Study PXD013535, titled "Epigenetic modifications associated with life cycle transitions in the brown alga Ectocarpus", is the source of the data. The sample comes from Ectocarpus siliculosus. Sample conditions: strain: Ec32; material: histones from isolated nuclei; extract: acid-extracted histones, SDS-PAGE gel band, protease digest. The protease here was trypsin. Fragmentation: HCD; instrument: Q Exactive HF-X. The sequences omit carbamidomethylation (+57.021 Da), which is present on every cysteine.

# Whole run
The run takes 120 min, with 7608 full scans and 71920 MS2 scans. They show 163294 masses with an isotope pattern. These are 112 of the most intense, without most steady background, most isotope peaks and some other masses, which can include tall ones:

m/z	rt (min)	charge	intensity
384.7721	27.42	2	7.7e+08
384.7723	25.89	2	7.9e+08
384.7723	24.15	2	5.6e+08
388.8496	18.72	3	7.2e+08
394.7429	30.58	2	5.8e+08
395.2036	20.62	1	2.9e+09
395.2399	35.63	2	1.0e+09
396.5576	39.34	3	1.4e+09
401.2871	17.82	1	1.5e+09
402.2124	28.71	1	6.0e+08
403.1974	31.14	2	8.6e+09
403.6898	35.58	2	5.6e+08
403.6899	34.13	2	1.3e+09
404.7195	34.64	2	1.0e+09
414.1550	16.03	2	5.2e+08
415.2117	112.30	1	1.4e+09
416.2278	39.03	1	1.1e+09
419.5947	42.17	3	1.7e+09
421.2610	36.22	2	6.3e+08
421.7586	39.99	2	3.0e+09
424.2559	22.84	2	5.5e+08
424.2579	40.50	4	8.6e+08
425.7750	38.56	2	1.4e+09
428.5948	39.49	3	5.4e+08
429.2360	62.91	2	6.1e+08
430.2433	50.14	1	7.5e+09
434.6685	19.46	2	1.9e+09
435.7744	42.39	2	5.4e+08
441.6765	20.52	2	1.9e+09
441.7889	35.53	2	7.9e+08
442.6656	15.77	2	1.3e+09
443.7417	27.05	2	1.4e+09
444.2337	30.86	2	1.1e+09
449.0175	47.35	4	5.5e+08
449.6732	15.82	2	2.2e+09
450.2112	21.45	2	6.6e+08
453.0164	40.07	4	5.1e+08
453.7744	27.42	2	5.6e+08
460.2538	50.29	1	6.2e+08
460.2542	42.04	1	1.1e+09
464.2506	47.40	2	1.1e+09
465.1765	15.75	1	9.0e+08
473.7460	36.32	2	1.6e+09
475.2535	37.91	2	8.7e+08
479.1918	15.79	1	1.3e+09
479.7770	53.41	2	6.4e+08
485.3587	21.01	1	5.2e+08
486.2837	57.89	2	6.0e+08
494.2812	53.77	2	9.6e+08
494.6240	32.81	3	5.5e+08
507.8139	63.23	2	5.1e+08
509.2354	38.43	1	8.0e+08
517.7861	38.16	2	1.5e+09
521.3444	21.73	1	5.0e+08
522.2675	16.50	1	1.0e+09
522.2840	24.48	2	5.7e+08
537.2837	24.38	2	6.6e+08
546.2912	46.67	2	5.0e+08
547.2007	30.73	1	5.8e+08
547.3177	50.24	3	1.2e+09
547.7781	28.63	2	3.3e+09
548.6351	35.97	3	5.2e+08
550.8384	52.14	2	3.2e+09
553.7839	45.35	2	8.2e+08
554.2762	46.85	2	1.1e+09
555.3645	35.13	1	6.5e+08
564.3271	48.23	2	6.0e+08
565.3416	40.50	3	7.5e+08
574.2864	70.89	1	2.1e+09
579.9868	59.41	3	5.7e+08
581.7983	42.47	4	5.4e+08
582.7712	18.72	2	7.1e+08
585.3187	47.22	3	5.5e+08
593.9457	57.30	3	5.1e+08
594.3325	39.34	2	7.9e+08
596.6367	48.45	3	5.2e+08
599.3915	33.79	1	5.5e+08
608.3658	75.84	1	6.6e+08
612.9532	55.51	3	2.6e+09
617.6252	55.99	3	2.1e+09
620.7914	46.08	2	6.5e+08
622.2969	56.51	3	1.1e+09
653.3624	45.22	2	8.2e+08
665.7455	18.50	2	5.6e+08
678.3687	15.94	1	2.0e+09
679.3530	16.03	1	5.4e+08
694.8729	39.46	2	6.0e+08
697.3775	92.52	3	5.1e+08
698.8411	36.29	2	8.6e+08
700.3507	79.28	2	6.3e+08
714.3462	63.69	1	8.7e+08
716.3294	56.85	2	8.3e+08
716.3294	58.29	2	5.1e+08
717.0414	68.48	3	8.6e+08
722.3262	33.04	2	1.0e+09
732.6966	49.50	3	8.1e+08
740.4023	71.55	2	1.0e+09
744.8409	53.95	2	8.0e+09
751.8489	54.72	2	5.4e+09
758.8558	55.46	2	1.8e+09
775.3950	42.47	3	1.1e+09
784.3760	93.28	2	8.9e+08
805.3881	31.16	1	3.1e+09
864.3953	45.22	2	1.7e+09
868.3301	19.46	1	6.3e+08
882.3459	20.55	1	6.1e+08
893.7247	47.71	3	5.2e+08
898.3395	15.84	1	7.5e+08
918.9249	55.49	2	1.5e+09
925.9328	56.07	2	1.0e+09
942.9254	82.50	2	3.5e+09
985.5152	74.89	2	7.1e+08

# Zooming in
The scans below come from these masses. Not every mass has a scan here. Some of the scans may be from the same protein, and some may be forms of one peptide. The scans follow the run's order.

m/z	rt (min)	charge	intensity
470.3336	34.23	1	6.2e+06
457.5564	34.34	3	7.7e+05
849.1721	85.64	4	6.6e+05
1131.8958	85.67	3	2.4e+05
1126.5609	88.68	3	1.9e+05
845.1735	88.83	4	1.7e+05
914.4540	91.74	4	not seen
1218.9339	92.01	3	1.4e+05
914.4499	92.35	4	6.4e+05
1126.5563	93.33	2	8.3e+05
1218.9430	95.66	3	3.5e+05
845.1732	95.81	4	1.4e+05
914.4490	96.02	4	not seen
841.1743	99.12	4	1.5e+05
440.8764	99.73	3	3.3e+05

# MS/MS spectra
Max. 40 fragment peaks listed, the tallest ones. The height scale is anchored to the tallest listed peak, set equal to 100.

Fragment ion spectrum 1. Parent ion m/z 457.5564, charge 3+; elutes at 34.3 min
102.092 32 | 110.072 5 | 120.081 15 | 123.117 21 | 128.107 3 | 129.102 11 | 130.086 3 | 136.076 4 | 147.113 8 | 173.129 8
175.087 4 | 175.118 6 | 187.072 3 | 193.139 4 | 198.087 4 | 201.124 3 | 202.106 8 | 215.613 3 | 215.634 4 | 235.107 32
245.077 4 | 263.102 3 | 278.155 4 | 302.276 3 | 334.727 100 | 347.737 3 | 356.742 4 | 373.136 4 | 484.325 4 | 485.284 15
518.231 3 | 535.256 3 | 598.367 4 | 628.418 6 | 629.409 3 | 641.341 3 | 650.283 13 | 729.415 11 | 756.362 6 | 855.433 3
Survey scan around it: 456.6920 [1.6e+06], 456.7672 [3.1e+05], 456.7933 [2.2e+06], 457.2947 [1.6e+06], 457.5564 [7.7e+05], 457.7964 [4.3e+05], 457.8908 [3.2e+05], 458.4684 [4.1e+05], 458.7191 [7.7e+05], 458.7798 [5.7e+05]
Peak identities:
173.129 a2
175.118 y1
756.362 y6
110.072 imm H
641.341 y5
201.124 b2
855.433 y7
Call: VTADEVDDLHTR, 90%
Source protein: RanBD1 domain-containing protein (Esi_0073_0086, D7G6C1)

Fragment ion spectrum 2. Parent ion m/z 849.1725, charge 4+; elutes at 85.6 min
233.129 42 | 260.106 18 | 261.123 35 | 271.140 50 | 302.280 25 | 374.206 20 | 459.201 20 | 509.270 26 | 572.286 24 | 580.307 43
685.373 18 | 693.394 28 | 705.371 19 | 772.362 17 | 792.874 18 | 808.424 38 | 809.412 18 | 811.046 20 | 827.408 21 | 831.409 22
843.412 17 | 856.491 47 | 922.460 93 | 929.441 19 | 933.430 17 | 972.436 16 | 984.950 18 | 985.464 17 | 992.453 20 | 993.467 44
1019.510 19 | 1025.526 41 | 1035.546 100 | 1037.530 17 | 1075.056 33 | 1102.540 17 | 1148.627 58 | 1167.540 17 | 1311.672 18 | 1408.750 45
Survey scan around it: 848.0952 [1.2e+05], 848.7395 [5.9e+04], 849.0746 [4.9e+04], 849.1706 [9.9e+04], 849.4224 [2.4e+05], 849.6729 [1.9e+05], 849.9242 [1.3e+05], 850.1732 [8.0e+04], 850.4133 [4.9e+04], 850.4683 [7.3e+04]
Peak identities:
1035.546 y10
922.460 y9
1148.627 y11
271.140 b3
1408.750 y13
993.467 b18 2+
580.307 y6
233.129 int. PY-CO
808.424 y8
261.123 int. PY
693.394 y7
509.270 y5
572.286 b6
831.409 y30 4+
459.201 b5
374.206 int. PYI
929.441 b17 2+
260.106 int. QM
685.373 b7
1311.672 y12
984.950 b18-NH3 2+
772.362 b14 2+
Call: AAQMGILAM[Oxidation]M[Oxidation]VHEQLSNQPYIINDLAGAAYK, 99%
Source protein: Light harvesting complex protein (LHCP6, D7FNP8)

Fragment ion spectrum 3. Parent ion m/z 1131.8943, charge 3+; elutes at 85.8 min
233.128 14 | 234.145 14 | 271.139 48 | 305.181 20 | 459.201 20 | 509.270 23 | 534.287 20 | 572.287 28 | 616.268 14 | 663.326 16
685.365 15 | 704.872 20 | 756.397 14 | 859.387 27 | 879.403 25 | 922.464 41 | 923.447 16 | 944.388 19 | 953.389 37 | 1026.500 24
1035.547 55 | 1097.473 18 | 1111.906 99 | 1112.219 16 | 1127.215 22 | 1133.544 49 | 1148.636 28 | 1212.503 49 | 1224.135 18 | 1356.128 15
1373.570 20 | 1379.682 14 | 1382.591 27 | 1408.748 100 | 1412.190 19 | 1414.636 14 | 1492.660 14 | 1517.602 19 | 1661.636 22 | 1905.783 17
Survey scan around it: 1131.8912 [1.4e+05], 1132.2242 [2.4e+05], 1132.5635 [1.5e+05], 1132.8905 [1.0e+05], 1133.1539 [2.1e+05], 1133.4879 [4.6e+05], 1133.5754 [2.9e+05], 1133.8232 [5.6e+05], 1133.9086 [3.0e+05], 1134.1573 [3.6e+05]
The same neutral mass as scan 2, in a different charge state and at about the same time. The peaks in common include that scan's b5, b6, b7, y5, y9, y10, y11 and y13.
Peak identities:
1408.748 y13
1035.547 y10
271.139 b3
922.464 y9
572.287 b6
1148.636 y11
509.270 y5
459.201 b5
704.872 y13 2+
685.365 b7
756.397 b8
Call: AAQMGILAM[Oxidation]M[Oxidation]VHEQLSNQPYIINDLAGAAYK, 90%
Source protein: Light harvesting complex protein (LHCP6, D7FNP8)

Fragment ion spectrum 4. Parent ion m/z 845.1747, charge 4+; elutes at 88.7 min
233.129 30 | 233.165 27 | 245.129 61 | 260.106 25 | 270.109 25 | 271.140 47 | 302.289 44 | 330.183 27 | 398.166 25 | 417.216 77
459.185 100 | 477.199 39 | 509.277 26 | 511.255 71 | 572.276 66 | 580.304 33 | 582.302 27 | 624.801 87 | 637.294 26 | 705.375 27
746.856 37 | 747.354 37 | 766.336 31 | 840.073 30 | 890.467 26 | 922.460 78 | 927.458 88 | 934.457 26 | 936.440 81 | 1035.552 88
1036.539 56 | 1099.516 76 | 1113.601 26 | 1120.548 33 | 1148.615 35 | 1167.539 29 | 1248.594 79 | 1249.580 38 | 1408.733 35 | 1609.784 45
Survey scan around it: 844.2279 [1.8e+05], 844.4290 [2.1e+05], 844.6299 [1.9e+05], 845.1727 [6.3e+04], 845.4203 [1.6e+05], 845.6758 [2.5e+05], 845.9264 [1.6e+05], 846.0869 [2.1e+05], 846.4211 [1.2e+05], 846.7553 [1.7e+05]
Peak identities:
1035.552 y10
922.460 y9
572.276 b6
271.140 b3
1609.784 y29-NH3 2+
1408.733 y13
1148.615 y11
580.304 y6
509.277 y5
Call: AAQMGILAMM[Oxidation]VHEQLSNQPYIINDLAGAAYK, 45%; or AAQMGILAM[Oxidation]MVHEQLSNQPYIINDLAGAAYK, 45%
The fragments leave the site open.
Source protein: Light harvesting complex protein (LHCP6, D7FNP8)

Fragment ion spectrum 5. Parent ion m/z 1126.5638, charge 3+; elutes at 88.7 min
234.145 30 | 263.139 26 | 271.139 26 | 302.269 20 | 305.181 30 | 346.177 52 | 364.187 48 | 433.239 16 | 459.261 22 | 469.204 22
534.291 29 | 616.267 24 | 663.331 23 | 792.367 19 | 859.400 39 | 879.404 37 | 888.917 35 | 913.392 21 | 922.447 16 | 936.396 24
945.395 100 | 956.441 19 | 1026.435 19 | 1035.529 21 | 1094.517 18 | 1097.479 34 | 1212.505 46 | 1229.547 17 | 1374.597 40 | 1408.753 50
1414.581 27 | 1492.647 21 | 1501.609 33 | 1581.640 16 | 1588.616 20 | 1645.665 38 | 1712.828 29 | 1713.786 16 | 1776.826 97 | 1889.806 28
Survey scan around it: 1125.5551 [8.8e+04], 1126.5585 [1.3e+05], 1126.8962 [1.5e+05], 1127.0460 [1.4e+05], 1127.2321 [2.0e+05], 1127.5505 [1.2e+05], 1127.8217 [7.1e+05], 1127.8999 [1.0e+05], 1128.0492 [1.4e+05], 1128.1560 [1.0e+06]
Peak identities:
1408.753 y13
364.187 y3-NH3
271.139 b3
1035.529 y10
922.447 y9
Call: AAQMGILAM[Oxidation]MVHEQLSNQPYIINDLAGAAYK, 25%; or AAQMGILAMM[Oxidation]VHEQLSNQPYIINDLAGAAYK, 20%; or AAQM[Oxidation]GILAMMVHEQLSNQPYIINDLAGAAYK, 15%
The fragments leave the site open.
Source protein: Light harvesting complex protein (LHCP6, D7FNP8), if the peptide is right

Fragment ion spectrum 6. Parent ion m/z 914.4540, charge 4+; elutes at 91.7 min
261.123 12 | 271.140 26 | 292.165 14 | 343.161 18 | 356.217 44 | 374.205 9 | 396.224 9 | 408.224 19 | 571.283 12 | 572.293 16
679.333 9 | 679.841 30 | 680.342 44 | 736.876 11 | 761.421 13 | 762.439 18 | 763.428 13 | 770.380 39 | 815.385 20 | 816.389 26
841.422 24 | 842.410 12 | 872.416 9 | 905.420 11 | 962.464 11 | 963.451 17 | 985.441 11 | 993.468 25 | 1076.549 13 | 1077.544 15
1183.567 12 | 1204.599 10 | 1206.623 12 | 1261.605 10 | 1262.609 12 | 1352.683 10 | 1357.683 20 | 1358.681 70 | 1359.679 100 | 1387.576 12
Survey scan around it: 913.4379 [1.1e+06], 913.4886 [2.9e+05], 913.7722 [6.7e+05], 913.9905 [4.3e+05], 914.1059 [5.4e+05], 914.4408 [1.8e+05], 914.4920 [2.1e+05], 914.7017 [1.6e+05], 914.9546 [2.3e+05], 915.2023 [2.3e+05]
Compared with scan 3, the neutral mass is about 261.13 Da heavier. Shared peaks include scan 3's b3 and b6. Moved by the same mass: scan 3's y5 to 770.380 (y7 here), y9 to 1183.567 (y11 here).
Peak identities:
770.380 y7
271.140 b3
993.468 b18 2+
841.422 y8
408.224 y3
343.161 int. IND
572.293 b6
571.283 y4
1183.567 y11
872.416 b16 2+
374.205 int. PYI
Call: AAQMGILAM[Oxidation]M[Oxidation]VHEQLSNQPYIINDLAGAAYKFN, 80%
Source protein: Light harvesting complex protein (LHCP6, D7FNP8), if the peptide is right
Another precursor seems to contribute: ILELPGGALFPDDLAER [z=2] - b3 356.217, y7 815.385, y8 962.464, y13 1357.683

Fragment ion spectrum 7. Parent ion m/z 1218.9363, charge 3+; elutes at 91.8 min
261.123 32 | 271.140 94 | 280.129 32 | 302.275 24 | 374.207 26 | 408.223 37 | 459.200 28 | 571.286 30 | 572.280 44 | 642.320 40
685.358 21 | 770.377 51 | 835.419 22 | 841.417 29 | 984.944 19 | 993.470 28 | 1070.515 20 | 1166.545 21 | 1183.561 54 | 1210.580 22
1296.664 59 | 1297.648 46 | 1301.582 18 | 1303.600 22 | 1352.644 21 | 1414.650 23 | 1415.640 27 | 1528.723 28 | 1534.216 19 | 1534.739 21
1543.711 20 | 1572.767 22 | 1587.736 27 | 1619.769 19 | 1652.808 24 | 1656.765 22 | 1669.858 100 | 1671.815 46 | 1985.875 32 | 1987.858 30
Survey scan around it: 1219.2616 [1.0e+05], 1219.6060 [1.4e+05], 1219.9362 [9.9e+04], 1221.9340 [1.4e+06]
Relative to scan 3, this peptide measures about 261.13 Da heavier. Recurring here: scan 3's b3, b5, b6 and b7. Moved by the same mass, divided by the ion's charge: that scan's y10 to 1296.664 (y12 here), y13 to 1669.858 (y15 here), y13 2+ to 835.419 (y15 2+ here).
Peak identities:
1669.858 y15
271.140 b3
1296.664 y12
1183.561 y11
770.377 y7
572.280 b6
642.320 y5
408.223 y3
280.129 y2
261.123 int. PY
571.286 y4
841.417 y8
993.470 b18 2+
459.200 b5
1415.640 b13
374.207 int. PYI
1652.808 y15-NH3
835.419 y15 2+
1656.765 b15
685.358 b7
1166.545 y11-NH3
1543.711 b14
984.944 b18-NH3 2+
1534.216 b29-NH3 2+
Call: AAQMGILAM[Oxidation]M[Oxidation]VHEQLSNQPYIINDLAGAAYKFN, 99%
Source protein: Light harvesting complex protein (LHCP6, D7FNP8)

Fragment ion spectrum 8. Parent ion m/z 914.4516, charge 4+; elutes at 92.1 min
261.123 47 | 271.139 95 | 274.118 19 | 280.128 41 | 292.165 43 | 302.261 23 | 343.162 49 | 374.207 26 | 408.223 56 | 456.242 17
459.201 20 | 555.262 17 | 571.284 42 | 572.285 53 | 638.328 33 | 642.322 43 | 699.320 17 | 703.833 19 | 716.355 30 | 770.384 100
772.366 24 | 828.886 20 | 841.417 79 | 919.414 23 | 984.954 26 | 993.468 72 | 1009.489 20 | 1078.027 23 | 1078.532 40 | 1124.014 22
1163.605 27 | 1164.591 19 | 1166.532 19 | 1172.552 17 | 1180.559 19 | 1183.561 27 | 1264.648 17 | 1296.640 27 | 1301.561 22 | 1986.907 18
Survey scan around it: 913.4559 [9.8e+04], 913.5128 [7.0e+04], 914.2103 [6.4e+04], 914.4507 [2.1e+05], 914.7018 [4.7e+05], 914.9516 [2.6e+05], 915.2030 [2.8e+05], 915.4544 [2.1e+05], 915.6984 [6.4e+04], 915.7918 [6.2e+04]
The same neutral mass as scan 7, in a different charge state and at about the same time. Recurring here: scan 7's y2, y3, y4, y5, y7, y8, y11 and y12.
Peak identities:
770.384 y7
271.139 b3
841.417 y8
993.468 b18 2+
408.223 y3
572.285 b6
343.162 int. IND
261.123 int. PY
642.322 y5
292.165 int. YK
571.284 y4
280.128 y2
716.355 int. PYIIND
1183.561 y11
1296.640 y12
984.954 b18-NH3 2+
374.207 int. PYI
772.366 b14 2+
828.886 b15 2+
459.201 b5
1166.532 y11-NH3
555.262 b6-NH3
456.242 int. IIND
699.320 b13-H2O 2+
Call: AAQMGILAM[Oxidation]M[Oxidation]VHEQLSNQPYIINDLAGAAYKFN, 90%
Source protein: Light harvesting complex protein (LHCP6, D7FNP8)

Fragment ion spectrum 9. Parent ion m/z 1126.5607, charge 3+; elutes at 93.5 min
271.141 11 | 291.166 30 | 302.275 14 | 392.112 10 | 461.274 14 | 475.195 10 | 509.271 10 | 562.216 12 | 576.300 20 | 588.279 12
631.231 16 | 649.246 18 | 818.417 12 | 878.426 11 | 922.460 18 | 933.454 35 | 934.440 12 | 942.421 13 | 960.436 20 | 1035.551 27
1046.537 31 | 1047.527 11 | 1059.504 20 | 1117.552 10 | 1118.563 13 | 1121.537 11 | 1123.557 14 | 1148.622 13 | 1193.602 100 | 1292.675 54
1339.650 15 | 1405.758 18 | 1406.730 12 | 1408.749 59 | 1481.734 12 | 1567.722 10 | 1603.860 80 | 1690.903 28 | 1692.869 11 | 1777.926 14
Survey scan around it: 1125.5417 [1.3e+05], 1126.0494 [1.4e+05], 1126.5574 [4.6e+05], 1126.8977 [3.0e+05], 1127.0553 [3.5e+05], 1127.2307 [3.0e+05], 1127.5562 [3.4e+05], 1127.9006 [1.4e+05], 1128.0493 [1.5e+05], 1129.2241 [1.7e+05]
Against scan 2, the neutral mass is about 16.00 Da lighter. The peaks in common include scan 2's b3, y5, y9, y10, y11 and y13.
Peak identities:
1408.749 y13
1035.551 y10
922.460 y9
1148.622 y11
588.279 b6
271.141 b3
509.271 y5
475.195 b5
Call: AAQM[Oxidation]GILAMMVHEQLSNQPYIINDLAGAAYK, 90%
Source protein: Light harvesting complex protein (LHCP6, D7FNP8)
Another precursor seems to contribute: VADEM[Oxidation]SPTLVFIDEIDAVGSK [z=2] - y3 291.166, y5 461.274, b5 562.216, y6 576.300, b6 649.246, y9 933.454, b9 960.436, y10 1046.537, b10 1059.504, y11 1193.602, y12 1292.675, y13 1405.758, y15 1603.860

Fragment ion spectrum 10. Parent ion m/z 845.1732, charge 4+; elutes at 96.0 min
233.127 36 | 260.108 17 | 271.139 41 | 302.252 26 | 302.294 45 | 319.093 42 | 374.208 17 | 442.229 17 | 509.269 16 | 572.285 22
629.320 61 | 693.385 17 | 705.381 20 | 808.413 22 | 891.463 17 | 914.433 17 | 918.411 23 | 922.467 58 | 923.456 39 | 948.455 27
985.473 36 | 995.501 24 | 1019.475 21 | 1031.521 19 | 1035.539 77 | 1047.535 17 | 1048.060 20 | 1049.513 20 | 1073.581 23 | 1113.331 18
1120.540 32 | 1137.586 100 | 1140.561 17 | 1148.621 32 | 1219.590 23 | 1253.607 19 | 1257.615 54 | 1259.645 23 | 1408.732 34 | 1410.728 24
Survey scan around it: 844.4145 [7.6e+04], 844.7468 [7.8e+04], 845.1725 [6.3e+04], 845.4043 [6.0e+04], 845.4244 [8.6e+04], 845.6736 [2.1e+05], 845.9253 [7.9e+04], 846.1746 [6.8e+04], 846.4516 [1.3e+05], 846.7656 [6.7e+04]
Peak identities:
1035.539 y10
922.467 y9
271.139 b3
985.473 b18 2+
1408.732 y13
1148.621 y11
1219.590 b22-H2O 2+
572.285 b6
808.413 y8
374.208 int. PYI
693.385 y7
509.269 y5
Call: AAQMGILAMM[Oxidation]VHEQLSNQPYIINDLAGAAYK, 45%; or AAQMGILAM[Oxidation]MVHEQLSNQPYIINDLAGAAYK, 45%
The fragments leave the site open.
Source protein: Light harvesting complex protein (LHCP6, D7FNP8)

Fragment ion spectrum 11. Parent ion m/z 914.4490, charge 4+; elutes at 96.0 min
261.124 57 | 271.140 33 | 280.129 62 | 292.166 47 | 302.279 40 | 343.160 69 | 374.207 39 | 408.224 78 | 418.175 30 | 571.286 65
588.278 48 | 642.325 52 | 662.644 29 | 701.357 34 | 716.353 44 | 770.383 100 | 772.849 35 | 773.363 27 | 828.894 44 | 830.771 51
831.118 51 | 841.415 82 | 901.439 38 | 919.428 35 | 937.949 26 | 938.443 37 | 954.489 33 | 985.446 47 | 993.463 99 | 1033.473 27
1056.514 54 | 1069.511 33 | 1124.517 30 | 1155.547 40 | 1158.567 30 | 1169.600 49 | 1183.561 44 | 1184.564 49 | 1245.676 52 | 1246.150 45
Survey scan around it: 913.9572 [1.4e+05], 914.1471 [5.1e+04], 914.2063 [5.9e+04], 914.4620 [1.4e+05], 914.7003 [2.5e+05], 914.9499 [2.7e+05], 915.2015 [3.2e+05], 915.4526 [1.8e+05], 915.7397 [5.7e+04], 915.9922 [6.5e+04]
Same precursor as scan 8, but 4 min later. A modification may sit on another residue here, which would move the fragments between the two sites. Recurring here: that scan's b18 2+, y2, y3, y4, y5, y7, y8 and y11.
Peak identities:
770.383 y7
993.463 b18 2+
841.415 y8
408.224 y3
343.160 int. IND
571.286 y4
280.129 y2
261.124 int. PY
642.325 y5
1184.564 y11 13C
588.278 b6
292.166 int. YK
1183.561 y11
828.894 b15 2+
374.207 int. PYI
901.439 b9-H2O
919.428 b9
701.357 b7
954.489 y9
1069.511 y10
271.140 b3
418.175 b4
1033.473 b19-NH3 2+
Call: AAQM[Oxidation]GILAM[Oxidation]MVHEQLSNQPYIINDLAGAAYKFN, 90%; or AAQM[Oxidation]GILAMM[Oxidation]VHEQLSNQPYIINDLAGAAYKFN, 10%
The fragments leave the site open.
Source protein: Light harvesting complex protein (LHCP6, D7FNP8)

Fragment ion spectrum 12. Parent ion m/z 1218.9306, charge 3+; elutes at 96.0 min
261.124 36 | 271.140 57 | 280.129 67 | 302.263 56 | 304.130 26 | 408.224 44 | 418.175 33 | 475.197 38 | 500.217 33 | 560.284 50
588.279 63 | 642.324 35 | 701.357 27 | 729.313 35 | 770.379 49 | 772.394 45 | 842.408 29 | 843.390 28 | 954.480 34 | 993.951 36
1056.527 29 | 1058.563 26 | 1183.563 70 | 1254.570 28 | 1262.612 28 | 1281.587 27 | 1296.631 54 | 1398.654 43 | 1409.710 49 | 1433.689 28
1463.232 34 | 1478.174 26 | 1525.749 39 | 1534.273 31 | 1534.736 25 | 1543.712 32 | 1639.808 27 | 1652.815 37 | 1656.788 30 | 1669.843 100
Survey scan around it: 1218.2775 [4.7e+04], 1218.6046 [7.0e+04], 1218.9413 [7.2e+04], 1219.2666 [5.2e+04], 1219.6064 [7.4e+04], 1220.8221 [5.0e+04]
The same neutral mass as scan 11, in a different charge state and at about the same time. A modification may sit on another residue here, which would move the fragments between the two sites. Shared peaks include scan 11's b4, b6, b7, y2, y3, y5, y7 and y11.
Peak identities:
1669.843 y15
1183.563 y11
280.129 y2
588.279 b6
271.140 b3
560.284 a6
770.379 y7
772.394 b8
408.224 y3
1398.654 b25-H2O 2+
1525.749 y27-NH3 2+
475.197 b5
1652.815 y15-NH3
261.124 int. PY
642.324 y5
418.175 b4
1543.712 b14
1534.273 y27 2+
1656.788 b15
1056.527 y19 2+
1433.689 y25-NH3 2+
701.357 b7
Call: AAQM[Oxidation]GILAMM[Oxidation]VHEQLSNQPYIINDLAGAAYKFN, 60%; or AAQM[Oxidation]GILAM[Oxidation]MVHEQLSNQPYIINDLAGAAYKFN, 30%
The fragments leave the site open.
Source protein: Light harvesting complex protein (LHCP6, D7FNP8)

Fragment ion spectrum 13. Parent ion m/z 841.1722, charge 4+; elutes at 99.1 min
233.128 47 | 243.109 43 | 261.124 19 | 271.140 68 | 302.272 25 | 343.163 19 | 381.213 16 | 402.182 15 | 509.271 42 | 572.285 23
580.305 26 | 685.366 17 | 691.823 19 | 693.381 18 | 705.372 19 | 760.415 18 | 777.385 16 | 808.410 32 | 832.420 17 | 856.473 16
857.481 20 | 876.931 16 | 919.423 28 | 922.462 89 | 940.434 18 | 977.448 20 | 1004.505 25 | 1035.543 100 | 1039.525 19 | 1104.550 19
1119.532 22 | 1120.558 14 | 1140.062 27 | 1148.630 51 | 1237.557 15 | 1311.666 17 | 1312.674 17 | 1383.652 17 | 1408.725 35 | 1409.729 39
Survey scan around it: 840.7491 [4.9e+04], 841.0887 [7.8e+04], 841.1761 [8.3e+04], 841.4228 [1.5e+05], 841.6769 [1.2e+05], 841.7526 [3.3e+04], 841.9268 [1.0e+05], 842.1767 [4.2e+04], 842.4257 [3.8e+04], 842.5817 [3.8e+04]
Relative to scan 9, this peptide measures about 16.00 Da lighter. Recurring here: scan 9's b3, y5, y9, y10, y11 and y13. Moved by the same mass: that scan's b6 to 572.285.
Peak identities:
1035.543 y10
922.462 y9
271.140 b3
1148.630 y11
233.128 int. PY-CO
243.109 int. NQ
509.271 y5
1409.729 y13 13C
1408.725 y13
808.410 y8
580.305 y6
572.285 b6
343.163 int. IND
261.124 int. PY
693.381 y7
685.366 b7
1383.652 b13
381.213 y3
402.182 b4
Call: AAQMGILAMMVHEQLSNQPYIINDLAGAAYK, 90%
Source protein: Light harvesting complex protein (LHCP6, D7FNP8)

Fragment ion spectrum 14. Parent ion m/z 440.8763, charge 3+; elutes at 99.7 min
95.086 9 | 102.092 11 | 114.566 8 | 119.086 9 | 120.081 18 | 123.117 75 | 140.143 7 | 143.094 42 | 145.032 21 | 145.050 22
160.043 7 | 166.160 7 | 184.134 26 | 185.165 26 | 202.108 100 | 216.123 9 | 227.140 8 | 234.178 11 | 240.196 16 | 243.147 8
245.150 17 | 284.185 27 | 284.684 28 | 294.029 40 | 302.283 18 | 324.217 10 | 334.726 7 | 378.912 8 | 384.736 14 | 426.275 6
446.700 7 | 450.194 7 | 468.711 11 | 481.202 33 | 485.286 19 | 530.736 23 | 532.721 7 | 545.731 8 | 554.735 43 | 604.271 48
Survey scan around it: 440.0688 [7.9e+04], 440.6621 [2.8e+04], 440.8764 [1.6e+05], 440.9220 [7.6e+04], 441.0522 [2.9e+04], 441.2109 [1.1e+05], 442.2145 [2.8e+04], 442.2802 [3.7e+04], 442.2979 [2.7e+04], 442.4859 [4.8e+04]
Peak identities: -
Call: unidentified

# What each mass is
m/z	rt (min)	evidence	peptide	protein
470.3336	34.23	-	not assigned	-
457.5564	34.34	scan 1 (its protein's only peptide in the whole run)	VTADEVDDLHTR	RanBD1 domain-containing protein (D7G6C1) (rests on one peptide)
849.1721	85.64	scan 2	AAQMGILAM[Oxidation]M[Oxidation]VHEQLSNQPYIINDLAGAAYK	LHCP6
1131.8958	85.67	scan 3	AAQMGILAM[Oxidation]M[Oxidation]VHEQLSNQPYIINDLAGAAYK	LHCP6
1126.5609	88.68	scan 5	AAQMGILAM[Oxidation]MVHEQLSNQPYIINDLAGAAYK (only a guess)	LHCP6, if the peptide is right
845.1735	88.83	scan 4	AAQMGILAMM[Oxidation]VHEQLSNQPYIINDLAGAAYK (site uncertain)	LHCP6
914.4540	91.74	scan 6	AAQMGILAM[Oxidation]M[Oxidation]VHEQLSNQPYIINDLAGAAYKFN (uncertain)	LHCP6, if the peptide is right
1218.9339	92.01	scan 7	AAQMGILAM[Oxidation]M[Oxidation]VHEQLSNQPYIINDLAGAAYKFN	LHCP6
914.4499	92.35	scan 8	AAQMGILAM[Oxidation]M[Oxidation]VHEQLSNQPYIINDLAGAAYKFN	LHCP6
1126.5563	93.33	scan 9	AAQM[Oxidation]GILAMMVHEQLSNQPYIINDLAGAAYK	LHCP6
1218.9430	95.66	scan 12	AAQM[Oxidation]GILAMM[Oxidation]VHEQLSNQPYIINDLAGAAYKFN (site uncertain)	LHCP6
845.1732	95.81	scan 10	AAQMGILAMM[Oxidation]VHEQLSNQPYIINDLAGAAYK (site uncertain)	LHCP6
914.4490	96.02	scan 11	AAQM[Oxidation]GILAM[Oxidation]MVHEQLSNQPYIINDLAGAAYKFN (site uncertain)	LHCP6
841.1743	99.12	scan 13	AAQMGILAMMVHEQLSNQPYIINDLAGAAYK	LHCP6
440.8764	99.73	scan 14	not assigned	-

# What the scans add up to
- Scans 2, 3, 4, 7, 8, 9, 10, 11, 12 and 13: 2 peptides of Light harvesting complex protein (LHCP6, D7FNP8). These scans cover residues 147-179 of its 179 residues. Scans 5 and 6 may belong here too.